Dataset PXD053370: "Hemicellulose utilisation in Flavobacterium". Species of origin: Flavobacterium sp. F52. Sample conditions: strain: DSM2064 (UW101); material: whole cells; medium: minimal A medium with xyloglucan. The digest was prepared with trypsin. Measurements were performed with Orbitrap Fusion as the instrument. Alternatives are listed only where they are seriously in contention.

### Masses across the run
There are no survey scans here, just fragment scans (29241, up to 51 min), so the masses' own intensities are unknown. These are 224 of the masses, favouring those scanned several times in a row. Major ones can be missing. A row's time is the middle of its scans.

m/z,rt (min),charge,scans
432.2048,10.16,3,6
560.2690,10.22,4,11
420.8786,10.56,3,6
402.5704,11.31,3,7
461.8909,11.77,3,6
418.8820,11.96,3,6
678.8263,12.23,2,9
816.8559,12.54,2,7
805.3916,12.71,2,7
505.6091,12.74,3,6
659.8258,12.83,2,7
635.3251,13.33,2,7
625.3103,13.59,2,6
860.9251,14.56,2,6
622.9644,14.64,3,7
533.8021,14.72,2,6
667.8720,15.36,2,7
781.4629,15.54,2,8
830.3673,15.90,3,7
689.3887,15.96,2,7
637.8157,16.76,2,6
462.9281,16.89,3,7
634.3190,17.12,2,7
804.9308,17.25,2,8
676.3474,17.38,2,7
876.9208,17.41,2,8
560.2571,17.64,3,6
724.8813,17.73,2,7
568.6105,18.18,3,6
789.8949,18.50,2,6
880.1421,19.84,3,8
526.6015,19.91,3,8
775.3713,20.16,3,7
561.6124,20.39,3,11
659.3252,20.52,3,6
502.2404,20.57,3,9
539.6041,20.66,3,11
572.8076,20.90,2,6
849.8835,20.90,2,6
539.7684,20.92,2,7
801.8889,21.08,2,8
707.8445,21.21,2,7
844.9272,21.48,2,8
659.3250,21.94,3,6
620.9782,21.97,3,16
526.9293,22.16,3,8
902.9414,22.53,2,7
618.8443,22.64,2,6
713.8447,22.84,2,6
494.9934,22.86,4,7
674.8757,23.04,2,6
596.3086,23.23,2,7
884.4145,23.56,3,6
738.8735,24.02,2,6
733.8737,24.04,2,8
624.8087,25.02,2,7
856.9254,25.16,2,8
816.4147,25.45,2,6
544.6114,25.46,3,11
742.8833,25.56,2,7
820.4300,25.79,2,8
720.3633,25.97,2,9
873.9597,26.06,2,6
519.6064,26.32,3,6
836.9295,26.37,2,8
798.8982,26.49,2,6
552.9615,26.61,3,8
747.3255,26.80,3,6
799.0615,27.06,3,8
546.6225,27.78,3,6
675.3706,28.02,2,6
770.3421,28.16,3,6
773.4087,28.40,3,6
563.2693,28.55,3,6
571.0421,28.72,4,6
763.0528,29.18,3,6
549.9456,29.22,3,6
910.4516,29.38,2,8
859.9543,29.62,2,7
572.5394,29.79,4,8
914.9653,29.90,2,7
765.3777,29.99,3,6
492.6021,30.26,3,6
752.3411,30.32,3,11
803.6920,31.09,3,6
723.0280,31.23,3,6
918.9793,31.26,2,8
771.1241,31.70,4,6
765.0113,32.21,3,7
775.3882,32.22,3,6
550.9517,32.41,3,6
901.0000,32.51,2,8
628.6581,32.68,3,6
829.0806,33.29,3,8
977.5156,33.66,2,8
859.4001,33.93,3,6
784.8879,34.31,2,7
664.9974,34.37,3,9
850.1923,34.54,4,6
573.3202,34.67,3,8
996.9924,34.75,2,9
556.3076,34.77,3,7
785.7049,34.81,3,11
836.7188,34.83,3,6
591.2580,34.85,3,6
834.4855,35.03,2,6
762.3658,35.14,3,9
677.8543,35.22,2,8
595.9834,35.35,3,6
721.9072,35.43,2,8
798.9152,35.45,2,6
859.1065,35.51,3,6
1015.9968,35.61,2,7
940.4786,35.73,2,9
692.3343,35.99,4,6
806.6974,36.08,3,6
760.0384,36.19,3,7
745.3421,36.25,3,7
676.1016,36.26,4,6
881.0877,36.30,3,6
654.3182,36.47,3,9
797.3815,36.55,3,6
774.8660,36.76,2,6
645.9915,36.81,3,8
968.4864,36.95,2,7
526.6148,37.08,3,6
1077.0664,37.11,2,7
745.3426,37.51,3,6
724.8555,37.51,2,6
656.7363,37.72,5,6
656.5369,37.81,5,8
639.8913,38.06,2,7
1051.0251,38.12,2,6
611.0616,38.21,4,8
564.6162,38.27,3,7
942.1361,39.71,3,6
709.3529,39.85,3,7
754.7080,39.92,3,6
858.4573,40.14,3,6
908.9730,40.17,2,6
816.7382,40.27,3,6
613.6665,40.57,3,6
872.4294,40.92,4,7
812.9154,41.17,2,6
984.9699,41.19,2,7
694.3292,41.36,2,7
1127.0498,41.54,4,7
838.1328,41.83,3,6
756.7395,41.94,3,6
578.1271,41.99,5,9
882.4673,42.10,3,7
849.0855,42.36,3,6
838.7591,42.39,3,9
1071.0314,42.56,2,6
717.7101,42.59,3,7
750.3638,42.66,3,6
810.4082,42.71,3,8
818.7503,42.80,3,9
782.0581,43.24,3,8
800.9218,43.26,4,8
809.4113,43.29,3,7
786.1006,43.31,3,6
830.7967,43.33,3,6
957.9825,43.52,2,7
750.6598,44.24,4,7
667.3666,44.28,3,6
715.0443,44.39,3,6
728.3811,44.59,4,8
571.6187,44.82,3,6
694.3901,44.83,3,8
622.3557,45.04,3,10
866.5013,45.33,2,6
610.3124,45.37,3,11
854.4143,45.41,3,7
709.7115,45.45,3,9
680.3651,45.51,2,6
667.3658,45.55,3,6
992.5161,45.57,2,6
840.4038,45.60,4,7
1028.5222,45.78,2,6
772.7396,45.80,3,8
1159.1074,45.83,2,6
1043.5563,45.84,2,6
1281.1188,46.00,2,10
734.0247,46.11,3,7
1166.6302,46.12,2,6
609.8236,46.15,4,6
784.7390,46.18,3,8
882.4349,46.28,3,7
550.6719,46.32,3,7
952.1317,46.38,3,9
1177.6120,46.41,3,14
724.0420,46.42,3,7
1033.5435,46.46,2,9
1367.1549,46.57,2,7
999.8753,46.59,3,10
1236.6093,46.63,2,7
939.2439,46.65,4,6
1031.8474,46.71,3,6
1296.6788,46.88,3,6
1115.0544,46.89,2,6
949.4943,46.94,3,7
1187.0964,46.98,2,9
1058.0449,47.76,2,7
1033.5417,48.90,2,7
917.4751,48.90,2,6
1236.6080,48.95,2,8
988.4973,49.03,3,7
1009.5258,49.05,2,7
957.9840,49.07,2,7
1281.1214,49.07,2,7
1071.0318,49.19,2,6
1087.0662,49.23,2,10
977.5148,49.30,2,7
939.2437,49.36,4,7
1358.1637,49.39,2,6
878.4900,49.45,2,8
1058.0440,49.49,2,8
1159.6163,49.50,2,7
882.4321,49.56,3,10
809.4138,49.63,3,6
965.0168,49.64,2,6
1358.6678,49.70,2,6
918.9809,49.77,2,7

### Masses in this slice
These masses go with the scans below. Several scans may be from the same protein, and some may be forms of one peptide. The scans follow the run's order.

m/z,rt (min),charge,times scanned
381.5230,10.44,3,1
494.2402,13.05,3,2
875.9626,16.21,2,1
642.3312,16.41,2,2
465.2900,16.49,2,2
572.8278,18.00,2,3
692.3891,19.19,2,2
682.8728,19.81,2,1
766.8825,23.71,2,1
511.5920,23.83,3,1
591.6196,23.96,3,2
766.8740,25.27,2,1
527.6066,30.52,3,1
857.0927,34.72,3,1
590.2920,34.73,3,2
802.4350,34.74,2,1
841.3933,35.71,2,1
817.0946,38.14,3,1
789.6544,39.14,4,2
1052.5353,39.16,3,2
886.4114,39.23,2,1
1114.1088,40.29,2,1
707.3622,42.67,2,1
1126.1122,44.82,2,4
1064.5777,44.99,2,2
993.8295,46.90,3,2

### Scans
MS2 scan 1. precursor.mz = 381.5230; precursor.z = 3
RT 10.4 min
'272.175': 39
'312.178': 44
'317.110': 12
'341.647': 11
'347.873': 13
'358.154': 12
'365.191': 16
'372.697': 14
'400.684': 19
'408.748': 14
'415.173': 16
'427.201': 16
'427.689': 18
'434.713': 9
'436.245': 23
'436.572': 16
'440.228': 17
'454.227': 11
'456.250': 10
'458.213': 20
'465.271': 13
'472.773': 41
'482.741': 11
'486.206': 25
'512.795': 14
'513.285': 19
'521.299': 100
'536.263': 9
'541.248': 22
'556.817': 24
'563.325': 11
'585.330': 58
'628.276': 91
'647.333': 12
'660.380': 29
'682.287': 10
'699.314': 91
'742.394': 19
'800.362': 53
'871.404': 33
Ion assignments:
312.18 y2
427.20 y3
541.25 y4
628.28 y5
699.31 y6
800.36 y7
400.68 y7++
871.40 y8
536.26 y10++
682.29 y6-NH3
341.65 y6-NH3++
427.69 y8-NH3++
317.11 SND internal
Potential peptides: {"ASIATASNDHR": "99%"}

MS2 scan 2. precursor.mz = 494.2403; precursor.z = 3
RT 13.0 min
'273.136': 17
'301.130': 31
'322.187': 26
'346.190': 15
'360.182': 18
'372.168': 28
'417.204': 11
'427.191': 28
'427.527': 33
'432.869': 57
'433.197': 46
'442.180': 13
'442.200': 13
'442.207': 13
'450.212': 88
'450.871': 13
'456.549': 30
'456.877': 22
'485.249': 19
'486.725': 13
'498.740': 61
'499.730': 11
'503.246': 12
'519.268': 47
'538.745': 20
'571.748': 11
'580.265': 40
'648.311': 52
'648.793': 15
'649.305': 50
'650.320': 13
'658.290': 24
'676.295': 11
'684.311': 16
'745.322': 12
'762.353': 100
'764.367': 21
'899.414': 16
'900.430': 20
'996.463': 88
Ion assignments:
519.27 y4
648.31 y5
762.35 y6
899.41 y7
450.21 y7++
996.46 y8
498.74 y8++
580.27 y9++
648.79 y10++
432.87 y10+++
684.31 y11++
322.19 b3
485.25 b4
360.18 b6++
417.20 b7++
538.75 b9++
745.32 y6-NH3
571.75 y9-NH3++
301.13 HY internal
Potential peptides: {"LAHYPHNENMVR": "99%"}

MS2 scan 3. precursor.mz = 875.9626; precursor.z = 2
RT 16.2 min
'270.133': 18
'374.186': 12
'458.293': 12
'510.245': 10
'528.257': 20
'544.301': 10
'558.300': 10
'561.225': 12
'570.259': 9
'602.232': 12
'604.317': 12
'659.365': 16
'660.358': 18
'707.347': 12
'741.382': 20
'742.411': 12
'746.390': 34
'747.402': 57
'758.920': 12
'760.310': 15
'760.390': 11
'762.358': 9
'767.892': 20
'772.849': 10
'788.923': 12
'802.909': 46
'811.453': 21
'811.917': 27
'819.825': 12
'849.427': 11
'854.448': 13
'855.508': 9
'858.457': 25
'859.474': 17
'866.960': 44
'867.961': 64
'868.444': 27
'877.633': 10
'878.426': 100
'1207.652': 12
Ion assignments:
604.32 y6
741.38 y7
746.39 y14++
374.19 b3
659.37 b6
760.39 b7
802.91 b15++
528.26 b5-H2O
866.96 precursor-H2O++
Potential peptides: {"MKNTALTHIHESLGAK": "90%"}

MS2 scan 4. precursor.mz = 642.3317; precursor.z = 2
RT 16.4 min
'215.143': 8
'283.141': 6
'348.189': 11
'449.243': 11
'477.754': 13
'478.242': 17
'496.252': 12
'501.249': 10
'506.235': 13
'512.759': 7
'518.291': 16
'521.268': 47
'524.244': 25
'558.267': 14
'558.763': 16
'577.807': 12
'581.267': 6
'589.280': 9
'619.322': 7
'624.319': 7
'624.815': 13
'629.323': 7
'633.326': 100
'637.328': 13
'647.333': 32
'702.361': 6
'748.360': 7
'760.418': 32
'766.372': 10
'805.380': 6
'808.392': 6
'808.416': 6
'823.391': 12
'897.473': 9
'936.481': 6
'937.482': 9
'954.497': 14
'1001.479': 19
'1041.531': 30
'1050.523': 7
Ion assignments:
348.19 y3
518.29 y5
647.33 y6
760.42 y7
897.47 y8
449.24 y8++
954.50 y9
477.75 y9++
1041.53 y10
521.27 y10++
577.81 y11++
524.24 b5
637.33 b6
766.37 b7
823.39 b8
936.48 b9
1050.52 b10
629.32 y6-H2O
937.48 y9-NH3
512.76 y10-NH3++
506.24 b5-H2O
619.32 b6-H2O
748.36 b7-H2O
805.38 b8-H2O
496.25 a5
633.33 precursor-H2O++
Potential peptides: {"EISGHIEGINSK": "99%"}

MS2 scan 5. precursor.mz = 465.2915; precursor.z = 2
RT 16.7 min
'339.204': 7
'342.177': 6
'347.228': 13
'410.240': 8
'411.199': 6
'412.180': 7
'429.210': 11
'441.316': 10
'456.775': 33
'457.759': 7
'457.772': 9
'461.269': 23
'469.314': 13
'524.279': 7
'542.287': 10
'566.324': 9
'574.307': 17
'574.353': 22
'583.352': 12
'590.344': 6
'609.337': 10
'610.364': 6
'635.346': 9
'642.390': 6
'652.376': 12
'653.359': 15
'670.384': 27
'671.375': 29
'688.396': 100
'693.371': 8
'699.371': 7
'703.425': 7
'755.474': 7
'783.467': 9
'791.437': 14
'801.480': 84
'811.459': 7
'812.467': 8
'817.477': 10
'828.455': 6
Ion assignments:
347.23 y3
461.27 y4
574.35 y5
688.40 y6
801.48 y7
469.31 b4
583.35 b5
670.38 b6
783.47 b7
671.38 y6-NH3
339.20 b3-NH3
566.32 b5-NH3
652.38 b6-H2O
653.36 b6-NH3
441.32 a4
642.39 a6
755.47 a7
456.78 precursor-NH3++
342.18 NIN internal
429.21 NINS internal
Potential peptides: {"KLNINSLK": "99%"}

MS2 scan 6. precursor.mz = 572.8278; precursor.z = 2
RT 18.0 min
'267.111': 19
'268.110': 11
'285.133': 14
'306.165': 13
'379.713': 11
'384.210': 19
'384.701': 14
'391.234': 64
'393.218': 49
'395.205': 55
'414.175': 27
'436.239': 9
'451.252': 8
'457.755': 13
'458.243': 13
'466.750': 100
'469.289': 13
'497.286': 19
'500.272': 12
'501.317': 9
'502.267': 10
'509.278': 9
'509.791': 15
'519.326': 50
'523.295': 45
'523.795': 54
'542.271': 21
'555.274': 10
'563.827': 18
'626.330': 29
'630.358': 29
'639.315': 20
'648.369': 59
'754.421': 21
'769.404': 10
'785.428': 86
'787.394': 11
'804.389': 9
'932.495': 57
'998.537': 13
Ion assignments:
391.23 y3
519.33 y4
648.37 y5
785.43 y6
393.22 y6++
932.50 y7
466.75 y7++
523.30 y8++
497.29 b4
626.33 b5
754.42 b6
998.54 b8
501.32 y4-H2O
630.36 y5-H2O
384.21 y6-H2O++
384.70 y6-NH3++
458.24 y7-NH3++
469.29 a4
563.83 precursor-H2O++
285.13 FH internal
395.21 HEK internal
414.18 FHE internal
502.27 EKPF internal
542.27 FHEK internal
523.80 y8++ M+1
Potential peptides: {"VLFHEKPFK": "99%"}

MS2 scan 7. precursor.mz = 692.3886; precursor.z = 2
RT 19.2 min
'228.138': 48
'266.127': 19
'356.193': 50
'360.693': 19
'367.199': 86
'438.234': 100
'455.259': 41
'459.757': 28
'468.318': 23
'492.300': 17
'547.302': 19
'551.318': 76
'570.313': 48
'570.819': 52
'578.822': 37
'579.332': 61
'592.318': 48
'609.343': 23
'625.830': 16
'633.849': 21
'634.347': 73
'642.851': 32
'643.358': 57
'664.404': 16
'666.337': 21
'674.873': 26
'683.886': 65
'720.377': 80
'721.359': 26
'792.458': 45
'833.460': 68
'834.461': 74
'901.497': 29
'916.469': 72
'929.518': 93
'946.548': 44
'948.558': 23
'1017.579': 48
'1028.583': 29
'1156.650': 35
Ion assignments:
367.20 y3
438.23 y4
551.32 y5
664.40 y6
792.46 y7
929.52 y8
1028.58 y9
1156.65 y10
578.82 y10++
642.85 y11++
228.14 b2
356.19 b3
455.26 b4
592.32 b5
720.38 b6
360.69 b6++
833.46 b7
946.55 b8
1017.58 b9
570.31 y10-NH3++
634.35 y11-NH3++
683.89 precursor-NH3++
570.82 y10-NH3++ M+1
Potential peptides: {"VQQVHQIIAYGK": "99%"}

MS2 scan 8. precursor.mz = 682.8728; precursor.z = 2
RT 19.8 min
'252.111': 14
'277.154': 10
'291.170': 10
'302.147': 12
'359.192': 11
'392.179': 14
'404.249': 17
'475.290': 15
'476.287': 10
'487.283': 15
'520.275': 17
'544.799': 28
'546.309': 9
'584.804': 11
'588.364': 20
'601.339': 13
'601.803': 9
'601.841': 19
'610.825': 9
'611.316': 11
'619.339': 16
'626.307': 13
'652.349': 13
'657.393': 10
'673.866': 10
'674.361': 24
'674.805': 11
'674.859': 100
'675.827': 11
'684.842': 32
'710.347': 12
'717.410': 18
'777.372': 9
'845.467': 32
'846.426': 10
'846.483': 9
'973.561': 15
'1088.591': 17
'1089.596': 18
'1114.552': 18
Ion assignments:
291.17 y3
404.25 y4
475.29 y5
588.36 y6
717.41 y7
845.47 y8
973.56 y9
487.28 y9++
1088.59 y10
544.80 y10++
601.34 y11++
277.15 b2
392.18 b3
520.28 b4
777.37 b6
673.87 precursor-H2O++
674.36 precursor-NH3++
601.84 y11++ M+1
1089.60 y10 M+1
Potential peptides: {"YLDKQEIALGSK": "99%"}

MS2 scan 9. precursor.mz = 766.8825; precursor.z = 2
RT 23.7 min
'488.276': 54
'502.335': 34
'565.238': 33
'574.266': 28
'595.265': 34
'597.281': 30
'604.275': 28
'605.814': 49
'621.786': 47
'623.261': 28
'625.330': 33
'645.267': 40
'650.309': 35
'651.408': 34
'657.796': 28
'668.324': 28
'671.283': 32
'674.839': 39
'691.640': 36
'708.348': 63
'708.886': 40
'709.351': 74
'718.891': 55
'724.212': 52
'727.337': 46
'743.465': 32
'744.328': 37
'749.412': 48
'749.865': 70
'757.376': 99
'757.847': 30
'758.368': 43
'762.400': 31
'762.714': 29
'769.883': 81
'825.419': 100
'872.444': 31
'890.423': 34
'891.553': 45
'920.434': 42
Ion assignments:
595.27 y5
708.35 y6
920.43 y8
674.84 y12++
825.42 b8
758.37 precursor-NH3++
Potential peptides: {"ALANSRPDLMMTGR": "90%"}

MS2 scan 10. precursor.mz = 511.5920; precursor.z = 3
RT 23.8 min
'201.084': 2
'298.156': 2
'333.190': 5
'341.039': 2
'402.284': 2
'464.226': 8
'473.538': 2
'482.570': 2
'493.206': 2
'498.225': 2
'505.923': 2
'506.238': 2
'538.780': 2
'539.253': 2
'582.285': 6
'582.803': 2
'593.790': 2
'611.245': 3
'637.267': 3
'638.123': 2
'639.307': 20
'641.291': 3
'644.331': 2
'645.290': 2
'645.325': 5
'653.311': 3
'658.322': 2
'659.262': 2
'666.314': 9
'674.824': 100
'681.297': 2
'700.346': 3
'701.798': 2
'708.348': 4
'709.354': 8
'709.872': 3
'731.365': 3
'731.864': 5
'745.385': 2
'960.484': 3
Ion assignments:
333.19 y3
464.23 y4
708.35 y6
582.29 y10++
639.31 y11++
674.82 y12++
731.37 y13++
666.31 y12-NH3++
505.92 precursor-NH3+++
Potential peptides: {"ALANSRPDLMMTGR": "99%"}

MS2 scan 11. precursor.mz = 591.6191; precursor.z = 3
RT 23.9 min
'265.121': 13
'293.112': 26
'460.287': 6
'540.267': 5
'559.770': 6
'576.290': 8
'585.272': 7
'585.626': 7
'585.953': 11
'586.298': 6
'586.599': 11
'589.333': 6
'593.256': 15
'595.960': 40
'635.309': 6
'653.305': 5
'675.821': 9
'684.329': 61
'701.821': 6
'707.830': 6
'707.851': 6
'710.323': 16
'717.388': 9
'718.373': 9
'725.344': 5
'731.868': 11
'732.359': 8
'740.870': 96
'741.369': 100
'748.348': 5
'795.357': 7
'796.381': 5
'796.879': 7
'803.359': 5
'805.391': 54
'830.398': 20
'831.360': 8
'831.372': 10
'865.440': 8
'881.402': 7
Ion assignments:
460.29 y4
589.33 y5
717.39 y6
576.29 y9++
684.33 y11++
740.87 y12++
805.39 y13++
293.11 b2
675.82 y11-NH3++
731.87 y12-H2O++
732.36 y12-NH3++
796.38 y13-H2O++
796.88 y13-NH3++
265.12 a2
741.37 y12++ M+1
Potential peptides: {"YEITDRDYQETALR": "99%"}

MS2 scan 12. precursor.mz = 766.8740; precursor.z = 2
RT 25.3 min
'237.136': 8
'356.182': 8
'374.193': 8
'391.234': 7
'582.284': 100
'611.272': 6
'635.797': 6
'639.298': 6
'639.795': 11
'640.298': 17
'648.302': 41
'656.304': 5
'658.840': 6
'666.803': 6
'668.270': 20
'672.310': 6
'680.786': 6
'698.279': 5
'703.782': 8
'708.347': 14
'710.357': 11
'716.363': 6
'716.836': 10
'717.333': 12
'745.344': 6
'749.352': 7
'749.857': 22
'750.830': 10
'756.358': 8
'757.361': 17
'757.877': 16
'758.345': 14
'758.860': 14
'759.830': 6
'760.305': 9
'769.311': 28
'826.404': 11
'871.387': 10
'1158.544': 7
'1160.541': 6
Ion assignments: none
Potential peptides: no reliable match

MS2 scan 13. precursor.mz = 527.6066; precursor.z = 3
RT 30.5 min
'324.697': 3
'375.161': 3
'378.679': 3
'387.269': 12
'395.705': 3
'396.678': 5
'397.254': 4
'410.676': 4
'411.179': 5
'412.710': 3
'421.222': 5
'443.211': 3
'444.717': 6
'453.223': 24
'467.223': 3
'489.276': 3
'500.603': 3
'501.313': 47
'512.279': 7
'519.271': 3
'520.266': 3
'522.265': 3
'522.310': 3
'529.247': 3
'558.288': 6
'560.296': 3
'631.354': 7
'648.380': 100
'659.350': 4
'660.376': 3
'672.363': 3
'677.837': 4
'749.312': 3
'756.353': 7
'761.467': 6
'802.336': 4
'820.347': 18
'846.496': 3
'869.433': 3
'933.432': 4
Ion assignments:
387.27 y3
501.31 y4
648.38 y5
324.70 y5++
761.47 y6
749.31 b6
375.16 b6++
820.35 b7
410.68 b7++
933.43 b8
467.22 b8++
631.35 y5-NH3
756.35 b7-CH4SO
802.34 b7-H2O
869.43 b8-CH4SO
Potential peptides: {"DM[Oxidation]KKDDAIFNVLR": "90%"}

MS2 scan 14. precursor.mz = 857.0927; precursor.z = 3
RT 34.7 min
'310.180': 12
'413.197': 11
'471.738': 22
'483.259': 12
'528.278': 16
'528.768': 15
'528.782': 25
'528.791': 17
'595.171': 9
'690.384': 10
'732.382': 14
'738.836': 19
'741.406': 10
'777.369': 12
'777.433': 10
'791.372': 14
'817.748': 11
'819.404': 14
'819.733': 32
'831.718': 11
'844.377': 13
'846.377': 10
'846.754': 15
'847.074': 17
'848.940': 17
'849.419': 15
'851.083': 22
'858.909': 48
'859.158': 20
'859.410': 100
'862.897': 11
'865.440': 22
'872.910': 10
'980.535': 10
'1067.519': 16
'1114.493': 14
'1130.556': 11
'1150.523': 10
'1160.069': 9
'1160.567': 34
Ion assignments:
1160.07 y20++
819.40 y21+++
471.74 b9++
528.28 b10++
1130.56 b20++
413.20 b8-H2O++
819.73 y21+++ M+1
Potential peptides: {"LHDAGVYSVLVYQETYHQGVYK": "60%"}

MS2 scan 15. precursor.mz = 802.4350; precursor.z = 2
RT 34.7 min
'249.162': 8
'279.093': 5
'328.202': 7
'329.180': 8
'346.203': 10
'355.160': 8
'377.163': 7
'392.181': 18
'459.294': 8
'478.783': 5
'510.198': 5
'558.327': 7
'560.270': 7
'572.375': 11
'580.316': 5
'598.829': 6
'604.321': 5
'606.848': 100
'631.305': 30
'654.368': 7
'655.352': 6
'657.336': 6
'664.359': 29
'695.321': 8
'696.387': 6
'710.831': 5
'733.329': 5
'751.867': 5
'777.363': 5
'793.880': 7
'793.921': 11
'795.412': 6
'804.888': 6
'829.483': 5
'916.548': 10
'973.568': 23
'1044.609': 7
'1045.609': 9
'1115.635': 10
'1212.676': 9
Ion assignments:
346.20 y3
459.29 y4
572.38 y5
916.55 y9
973.57 y10
1044.61 y11
1115.64 y12
558.33 y12++
1212.68 y13
606.85 y13++
664.36 y14++
392.18 b3
560.27 b5
631.31 b6
329.18 y3-NH3
478.78 y10-NH3++
655.35 y14-H2O++
249.16 a2
793.92 precursor-NH3++
355.16 DPAA internal
Potential peptides: {"IYDPAAGSGSLLLQAK": "99%"}

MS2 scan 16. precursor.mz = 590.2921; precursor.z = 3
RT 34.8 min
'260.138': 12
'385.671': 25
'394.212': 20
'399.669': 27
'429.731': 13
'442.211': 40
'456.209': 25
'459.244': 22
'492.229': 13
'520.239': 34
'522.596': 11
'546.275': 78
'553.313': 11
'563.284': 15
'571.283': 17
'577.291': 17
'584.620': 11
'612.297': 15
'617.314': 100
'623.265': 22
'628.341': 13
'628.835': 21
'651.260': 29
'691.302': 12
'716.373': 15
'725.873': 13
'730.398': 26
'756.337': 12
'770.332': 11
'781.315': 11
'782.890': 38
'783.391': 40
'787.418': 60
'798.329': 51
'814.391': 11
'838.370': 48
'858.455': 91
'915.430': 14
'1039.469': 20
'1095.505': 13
Ion assignments:
459.24 y3
546.28 y4
617.31 y5
730.40 y6
787.42 y7
394.21 y7++
858.46 y8
429.73 y8++
628.34 y11++
782.89 y14++
571.28 y15+++
651.26 b6
798.33 b7
399.67 b7++
456.21 b8++
1039.47 b10
520.24 b10++
612.30 b12++
716.37 y13-H2O++
623.27 a6
770.33 a7
584.62 precursor-NH3+++
783.39 y14++ M+1
Potential peptides: {"GFDGHHFIAGLASHFR": "99%"}

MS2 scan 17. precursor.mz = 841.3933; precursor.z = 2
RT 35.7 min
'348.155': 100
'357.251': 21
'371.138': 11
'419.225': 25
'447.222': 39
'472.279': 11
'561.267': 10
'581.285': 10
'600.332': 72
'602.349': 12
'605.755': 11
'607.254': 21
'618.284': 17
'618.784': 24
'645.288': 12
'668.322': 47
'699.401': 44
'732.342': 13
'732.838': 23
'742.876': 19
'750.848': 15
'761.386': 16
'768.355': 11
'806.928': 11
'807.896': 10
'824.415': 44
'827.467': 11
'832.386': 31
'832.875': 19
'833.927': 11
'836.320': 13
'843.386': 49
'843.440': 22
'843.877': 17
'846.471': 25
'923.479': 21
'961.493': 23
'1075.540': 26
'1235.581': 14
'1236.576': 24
Ion assignments:
357.25 y3
472.28 y4
600.33 y6
699.40 y7
846.47 y8
961.49 y9
1075.54 y10
1235.58 y11
618.28 y11++
732.34 y13++
348.16 b3
447.22 b4
607.25 b5
836.32 b7
419.23 a4
832.39 precursor-H2O++
832.88 precursor-NH3++
618.78 y11++ M+1
Potential peptides: {"FAEVC[Carbamidomethyl]NDFVGADLPK": "99%"}

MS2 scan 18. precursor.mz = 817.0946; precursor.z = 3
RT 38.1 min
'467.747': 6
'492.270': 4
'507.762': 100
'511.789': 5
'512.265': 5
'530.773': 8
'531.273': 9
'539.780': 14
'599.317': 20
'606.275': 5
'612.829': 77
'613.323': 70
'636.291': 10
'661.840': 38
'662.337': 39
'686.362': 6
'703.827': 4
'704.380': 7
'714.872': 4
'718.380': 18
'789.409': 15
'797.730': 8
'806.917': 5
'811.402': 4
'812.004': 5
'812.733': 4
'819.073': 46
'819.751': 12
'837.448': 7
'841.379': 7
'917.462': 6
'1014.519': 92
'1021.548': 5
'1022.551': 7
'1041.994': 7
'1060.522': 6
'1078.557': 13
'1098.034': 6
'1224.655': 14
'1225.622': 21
Ion assignments:
789.41 y8
917.46 y10
1014.52 y11
507.76 y11++
1224.66 y13
612.83 y13++
686.36 y14++
714.87 y15++
806.92 y17++
837.45 b8
467.75 b9++
1021.55 b10
1078.56 b11
539.78 b11++
1225.62 b12
613.32 b12++
661.84 b13++
718.38 b14++
1060.52 b11-H2O
530.77 b11-H2O++
599.32 PSGFPL internal
531.27 b11-H2O++ M+1
662.34 b13++ M+1
Potential peptides: {"TIHGVITDPSGFPLPGAGVNVEGSK": "90%"}

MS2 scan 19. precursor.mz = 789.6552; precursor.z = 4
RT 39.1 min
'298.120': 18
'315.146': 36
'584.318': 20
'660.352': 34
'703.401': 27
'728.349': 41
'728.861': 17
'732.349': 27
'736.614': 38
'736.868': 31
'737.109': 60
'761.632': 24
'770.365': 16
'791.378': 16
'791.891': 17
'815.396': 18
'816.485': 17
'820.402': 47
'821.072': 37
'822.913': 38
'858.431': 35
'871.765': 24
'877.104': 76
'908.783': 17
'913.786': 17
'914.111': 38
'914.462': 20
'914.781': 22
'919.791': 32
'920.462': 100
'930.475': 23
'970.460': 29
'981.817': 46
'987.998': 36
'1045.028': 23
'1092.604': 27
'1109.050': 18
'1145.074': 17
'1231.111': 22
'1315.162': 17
Ion assignments:
703.40 y6
816.49 y7
1092.60 y9
822.91 y14++
930.48 y16++
988.00 y17++
1109.05 y19++
820.40 y22+++
1315.16 y24++
877.10 y24+++
919.79 y25+++
981.82 y26+++
736.61 y26++++
584.32 b5
736.87 y26++++ M+1
Potential peptides: {"LVWQGIGNAEIDSKPDNPEEFINNSIKK": "90%"}

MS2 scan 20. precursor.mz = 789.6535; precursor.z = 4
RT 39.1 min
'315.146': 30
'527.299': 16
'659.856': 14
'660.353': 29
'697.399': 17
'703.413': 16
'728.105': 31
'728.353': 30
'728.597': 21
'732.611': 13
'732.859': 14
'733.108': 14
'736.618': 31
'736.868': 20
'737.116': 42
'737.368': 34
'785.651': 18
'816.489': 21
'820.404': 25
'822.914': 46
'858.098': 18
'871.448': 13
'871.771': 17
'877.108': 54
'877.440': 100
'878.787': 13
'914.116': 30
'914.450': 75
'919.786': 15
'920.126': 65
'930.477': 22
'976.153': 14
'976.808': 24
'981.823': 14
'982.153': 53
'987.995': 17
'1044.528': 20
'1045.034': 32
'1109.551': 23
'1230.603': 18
Same precursor as scan 19 and at about the same time. Recurring here: that scan's y14++, y16++, y17++, y22+++, y24+++, y25+++, y26+++ and y26++++.
Ion assignments:
703.41 y6
816.49 y7
659.86 y11++
822.91 y14++
930.48 y16++
988.00 y17++
1044.53 y18++
820.40 y22+++
858.10 y23+++
877.11 y24+++
919.79 y25+++
981.82 y26+++
736.62 y26++++
527.30 b4
697.40 b6
736.87 y26++++ M+1
737.12 y26++++ M+2
737.37 y26++++ M+3
877.44 y24+++ M+1
1045.03 y18++ M+1
Potential peptides: {"LVWQGIGNAEIDSKPDNPEEFINNSIKK": "90%"}

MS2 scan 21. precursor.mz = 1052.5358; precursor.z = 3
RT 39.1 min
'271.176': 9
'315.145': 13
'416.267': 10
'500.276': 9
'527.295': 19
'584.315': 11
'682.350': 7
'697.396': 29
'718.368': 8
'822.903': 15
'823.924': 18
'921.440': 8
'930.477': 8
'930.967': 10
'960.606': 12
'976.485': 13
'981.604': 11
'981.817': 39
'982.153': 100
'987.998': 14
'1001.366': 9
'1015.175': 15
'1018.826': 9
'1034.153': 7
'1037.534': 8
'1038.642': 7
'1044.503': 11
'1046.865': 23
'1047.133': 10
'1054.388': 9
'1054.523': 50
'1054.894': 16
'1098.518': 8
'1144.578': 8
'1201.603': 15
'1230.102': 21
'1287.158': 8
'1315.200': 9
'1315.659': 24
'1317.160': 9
Same neutral mass as scan 20, at another charge and at about the same time. Shared peaks include scan 20's b4, b6, y14++, y16++, y17++ and y26+++.
Ion assignments:
822.90 y14++
930.48 y16++
988.00 y17++
1144.58 y20++
1201.60 y21++
1230.10 y22++
981.82 y26+++
527.30 b4
584.32 b5
697.40 b6
1046.87 precursor-NH3+++
982.15 y26+++ M+1
Potential peptides: {"LVWQGIGNAEIDSKPDNPEEFINNSIKK": "90%"}

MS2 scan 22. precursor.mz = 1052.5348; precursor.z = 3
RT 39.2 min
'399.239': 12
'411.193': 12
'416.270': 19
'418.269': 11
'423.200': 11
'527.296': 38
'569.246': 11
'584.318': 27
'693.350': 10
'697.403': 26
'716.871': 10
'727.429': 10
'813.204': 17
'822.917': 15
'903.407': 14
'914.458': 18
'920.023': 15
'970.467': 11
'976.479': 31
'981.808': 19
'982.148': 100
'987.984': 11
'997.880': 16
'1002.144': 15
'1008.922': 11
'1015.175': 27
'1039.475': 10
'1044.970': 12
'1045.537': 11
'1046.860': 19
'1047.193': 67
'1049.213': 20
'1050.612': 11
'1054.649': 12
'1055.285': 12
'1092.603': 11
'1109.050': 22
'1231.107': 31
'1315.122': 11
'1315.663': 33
Same neutral mass as scan 20, in a different charge state and at about the same time. Shared peaks include scan 20's b4, b6, y14++ and y17++.
Ion assignments:
1092.60 y9
716.87 y12++
822.92 y14++
987.98 y17++
1109.05 y19++
399.24 b3
527.30 b4
584.32 b5
697.40 b6
1046.86 precursor-NH3+++
1047.19 precursor-NH3+++ M+1
Potential peptides: {"LVWQGIGNAEIDSKPDNPEEFINNSIKK": "90%"}

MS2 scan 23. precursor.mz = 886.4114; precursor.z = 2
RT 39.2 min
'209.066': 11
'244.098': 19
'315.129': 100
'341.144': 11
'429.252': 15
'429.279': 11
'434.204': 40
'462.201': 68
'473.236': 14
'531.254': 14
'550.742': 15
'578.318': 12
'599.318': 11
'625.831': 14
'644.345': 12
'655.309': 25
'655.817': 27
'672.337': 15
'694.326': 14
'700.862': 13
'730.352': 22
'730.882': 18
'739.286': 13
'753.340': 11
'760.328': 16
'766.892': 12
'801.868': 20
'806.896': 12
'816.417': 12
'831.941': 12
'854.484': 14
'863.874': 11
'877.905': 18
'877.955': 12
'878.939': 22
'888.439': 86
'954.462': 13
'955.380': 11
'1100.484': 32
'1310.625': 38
Ion assignments:
753.34 y6
1100.48 y9
550.74 y9++
1310.63 y11
655.82 y11++
315.13 b3
462.20 b4
672.34 b6
655.31 b6-NH3
434.20 a4
877.91 precursor-NH3++
429.25 AFPI internal
Potential peptides: {"NEAFPIPYSEFN[Deamidated]NTK": "30%", "NEAFPIPYSEFNN[Deamidated]TK": "15%"}
The peaks do not settle the modification site.

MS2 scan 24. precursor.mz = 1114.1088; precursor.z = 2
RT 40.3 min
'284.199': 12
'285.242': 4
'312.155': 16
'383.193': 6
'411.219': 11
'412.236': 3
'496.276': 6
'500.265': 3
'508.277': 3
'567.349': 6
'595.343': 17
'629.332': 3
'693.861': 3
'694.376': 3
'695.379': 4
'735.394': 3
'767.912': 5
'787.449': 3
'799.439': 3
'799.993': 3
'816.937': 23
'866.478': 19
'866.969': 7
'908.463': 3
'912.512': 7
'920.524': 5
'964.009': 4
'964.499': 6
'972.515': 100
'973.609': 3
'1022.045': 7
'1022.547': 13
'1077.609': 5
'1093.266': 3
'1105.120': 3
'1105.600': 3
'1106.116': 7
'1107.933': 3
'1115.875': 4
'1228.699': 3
Ion assignments:
411.22 y3
629.33 y5
799.44 y7
912.51 y8
816.94 y16++
866.48 y17++
972.52 y19++
1022.05 y20++
284.20 b3
496.28 b5
595.34 b6
964.01 y19-NH3++
567.35 a6
1105.12 precursor-H2O++
1105.60 precursor-NH3++
312.16 VPD internal
508.28 PDVPV internal
1022.55 y20++ M+1
Potential peptides: {"AIVPDVPVGAHTASLGLAFYTK": "90%"}

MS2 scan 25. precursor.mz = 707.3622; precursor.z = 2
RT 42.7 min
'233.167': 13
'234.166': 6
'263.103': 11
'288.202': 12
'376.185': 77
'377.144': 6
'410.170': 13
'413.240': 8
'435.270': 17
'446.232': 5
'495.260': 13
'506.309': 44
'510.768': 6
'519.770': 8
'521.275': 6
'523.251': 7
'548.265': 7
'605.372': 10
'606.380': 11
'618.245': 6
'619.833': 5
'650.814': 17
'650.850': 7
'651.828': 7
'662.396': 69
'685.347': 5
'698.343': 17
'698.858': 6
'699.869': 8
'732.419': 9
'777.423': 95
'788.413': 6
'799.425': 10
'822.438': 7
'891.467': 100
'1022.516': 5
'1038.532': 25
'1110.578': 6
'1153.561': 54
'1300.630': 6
Ion assignments:
288.20 y2
435.27 y3
506.31 y4
605.37 y5
662.40 y6
777.42 y7
891.47 y8
446.23 y8++
1038.53 y9
519.77 y9++
1153.56 y10
1300.63 y11
650.81 y11++
376.19 b3
523.25 b4
510.77 y9-H2O++
233.17 a2
495.26 a4
263.10 FD internal
377.14 DFN internal
410.17 FDF internal
Potential peptides: {"LFDFNDGVAFIR": "99%"}

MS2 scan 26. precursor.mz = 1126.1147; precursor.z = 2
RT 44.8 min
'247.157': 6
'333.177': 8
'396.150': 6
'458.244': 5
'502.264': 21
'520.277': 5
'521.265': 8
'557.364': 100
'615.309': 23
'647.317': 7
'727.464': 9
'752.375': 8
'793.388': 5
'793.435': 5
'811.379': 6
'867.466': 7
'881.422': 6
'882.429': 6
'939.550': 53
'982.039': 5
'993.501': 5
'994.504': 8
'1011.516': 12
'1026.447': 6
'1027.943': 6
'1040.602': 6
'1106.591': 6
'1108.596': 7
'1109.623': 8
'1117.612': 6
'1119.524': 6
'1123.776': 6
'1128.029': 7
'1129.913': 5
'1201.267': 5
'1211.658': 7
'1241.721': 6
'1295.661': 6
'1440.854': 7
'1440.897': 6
Ion assignments:
557.36 y5
727.46 y7
939.55 y9
1040.60 y10
1440.85 y14
520.28 b5
1011.52 b9
1109.62 y11-H2O
982.04 y18-NH3++
502.26 b5-H2O
793.39 b7-H2O
993.50 b9-H2O
994.50 b9-NH3
1106.59 b10-H2O
1295.66 b12-NH3
1117.61 precursor-NH3++
Potential peptides: {"ASITFYQSLLSTPDGLPLLSK": "90%"}

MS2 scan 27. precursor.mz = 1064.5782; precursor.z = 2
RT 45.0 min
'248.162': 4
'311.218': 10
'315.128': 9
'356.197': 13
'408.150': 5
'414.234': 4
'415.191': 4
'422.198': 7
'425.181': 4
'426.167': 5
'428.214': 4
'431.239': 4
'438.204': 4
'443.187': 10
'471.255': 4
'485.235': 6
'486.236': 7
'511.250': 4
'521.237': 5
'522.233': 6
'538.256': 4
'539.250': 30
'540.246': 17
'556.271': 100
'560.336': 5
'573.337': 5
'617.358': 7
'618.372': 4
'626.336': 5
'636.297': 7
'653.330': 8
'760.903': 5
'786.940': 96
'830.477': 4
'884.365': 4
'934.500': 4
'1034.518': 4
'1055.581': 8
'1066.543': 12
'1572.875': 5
Ion assignments:
248.16 y2
560.34 y5
617.36 y6
1572.88 y15
786.94 y15++
356.20 b4
485.24 b5
556.27 b6
653.33 b7
934.50 b10
538.26 b6-H2O
539.25 b6-NH3
636.30 b7-NH3
1055.58 precursor-H2O++
315.13 ANE internal
414.23 AQLT internal
Potential peptides: {"LGANEAPPAIMSVFIGAQLTK": "90%"}

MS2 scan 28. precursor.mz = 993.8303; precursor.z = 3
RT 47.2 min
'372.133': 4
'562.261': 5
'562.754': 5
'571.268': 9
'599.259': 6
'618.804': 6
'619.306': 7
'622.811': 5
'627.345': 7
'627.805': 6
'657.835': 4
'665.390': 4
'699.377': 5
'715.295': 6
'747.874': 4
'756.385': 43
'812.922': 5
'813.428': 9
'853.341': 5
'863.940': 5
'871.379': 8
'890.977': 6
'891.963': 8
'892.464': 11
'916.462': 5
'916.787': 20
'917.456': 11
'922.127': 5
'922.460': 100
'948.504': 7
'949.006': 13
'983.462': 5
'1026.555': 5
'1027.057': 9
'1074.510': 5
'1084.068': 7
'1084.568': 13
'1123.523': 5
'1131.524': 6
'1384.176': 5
Ion assignments:
627.35 y5
1074.51 y9
1131.52 y10
622.81 y11++
756.39 y14++
812.92 y15++
891.96 y17++
948.50 y18++
1026.56 y20++
922.46 y26+++
747.87 y14-NH3++
372.13 PNC[Carbamidomethyl] internal
813.43 y15++ M+1
892.46 y17++ M+1
949.01 y18++ M+1
1027.06 y20++ M+1
Potential peptides: {"DVPNC[Carbamidomethyl]DLNGVLGTLPGIIGNMMAHETLK": "50%", "DVPNC[Carbamidomethyl]NLNGVLGTLPGIIGNMMAHETLK selected as M+1": "40%"}
The evidence is split between these peptides.

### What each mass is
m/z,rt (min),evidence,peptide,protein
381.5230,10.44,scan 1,ASIATASNDHR,glnA
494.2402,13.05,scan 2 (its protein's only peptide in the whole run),LAHYPHNENMVR,a variant or close relative of Beta-glucuronidase (A0A444VVS8) (rests on one peptide)
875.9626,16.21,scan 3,MKNTALTHIHESLGAK,-
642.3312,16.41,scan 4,EISGHIEGINSK,glnA
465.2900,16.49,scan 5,KLNINSLK,-
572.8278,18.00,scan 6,VLFHEKPFK,glnA
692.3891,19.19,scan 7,VQQVHQIIAYGK,-
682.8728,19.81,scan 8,YLDKQEIALGSK,-
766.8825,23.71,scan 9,ALANSRPDLMMTGR,glnA
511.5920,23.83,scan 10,ALANSRPDLMMTGR,glnA
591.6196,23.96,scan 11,YEITDRDYQETALR,-
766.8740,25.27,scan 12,unknown,-
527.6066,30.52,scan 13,DM[Oxidation]KKDDAIFNVLR,glnA
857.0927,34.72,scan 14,LHDAGVYSVLVYQETYHQGVYK (uncertain),-
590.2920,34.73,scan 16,GFDGHHFIAGLASHFR,dnaX
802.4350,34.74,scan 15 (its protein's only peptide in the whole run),IYDPAAGSGSLLLQAK,site-specific DNA-methyltransferase (adenine-specific) (A0AA94F136) (rests on one peptide)
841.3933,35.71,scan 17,FAEVC[Carbamidomethyl]NDFVGADLPK,-
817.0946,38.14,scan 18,TIHGVITDPSGFPLPGAGVNVEGSK,-
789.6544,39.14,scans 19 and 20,LVWQGIGNAEIDSKPDNPEEFINNSIKK,-
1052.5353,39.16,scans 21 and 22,LVWQGIGNAEIDSKPDNPEEFINNSIKK,-
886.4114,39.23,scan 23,NEAFPIPYSEFN[Deamidated]NTK (only a guess),-
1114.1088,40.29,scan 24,AIVPDVPVGAHTASLGLAFYTK,-
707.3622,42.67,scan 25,LFDFNDGVAFIR,KWG Leptospira (A0AAC9GHT4)
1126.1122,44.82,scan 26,ASITFYQSLLSTPDGLPLLSK,-
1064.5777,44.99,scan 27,LGANEAPPAIMSVFIGAQLTK,glnA
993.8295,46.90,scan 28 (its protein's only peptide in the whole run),DVPNC[Carbamidomethyl]DLNGVLGTLPGIIGNMMAHETLK (uncertain),"Adenylyltransferase and sulfurtransferase (A0ABY0L6X3), if the peptide is right (rests on one peptide)"

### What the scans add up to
- Scans 1, 4, 6, 9, 10, 13 and 27: 6 peptides of Glutamine synthetase (glnA, A0AAC9D0M9, Flavobacterium anhuiense). These scans cover residues 224-237, 326-334, 388-419, 512-524 and 655-666 of its 729 residues.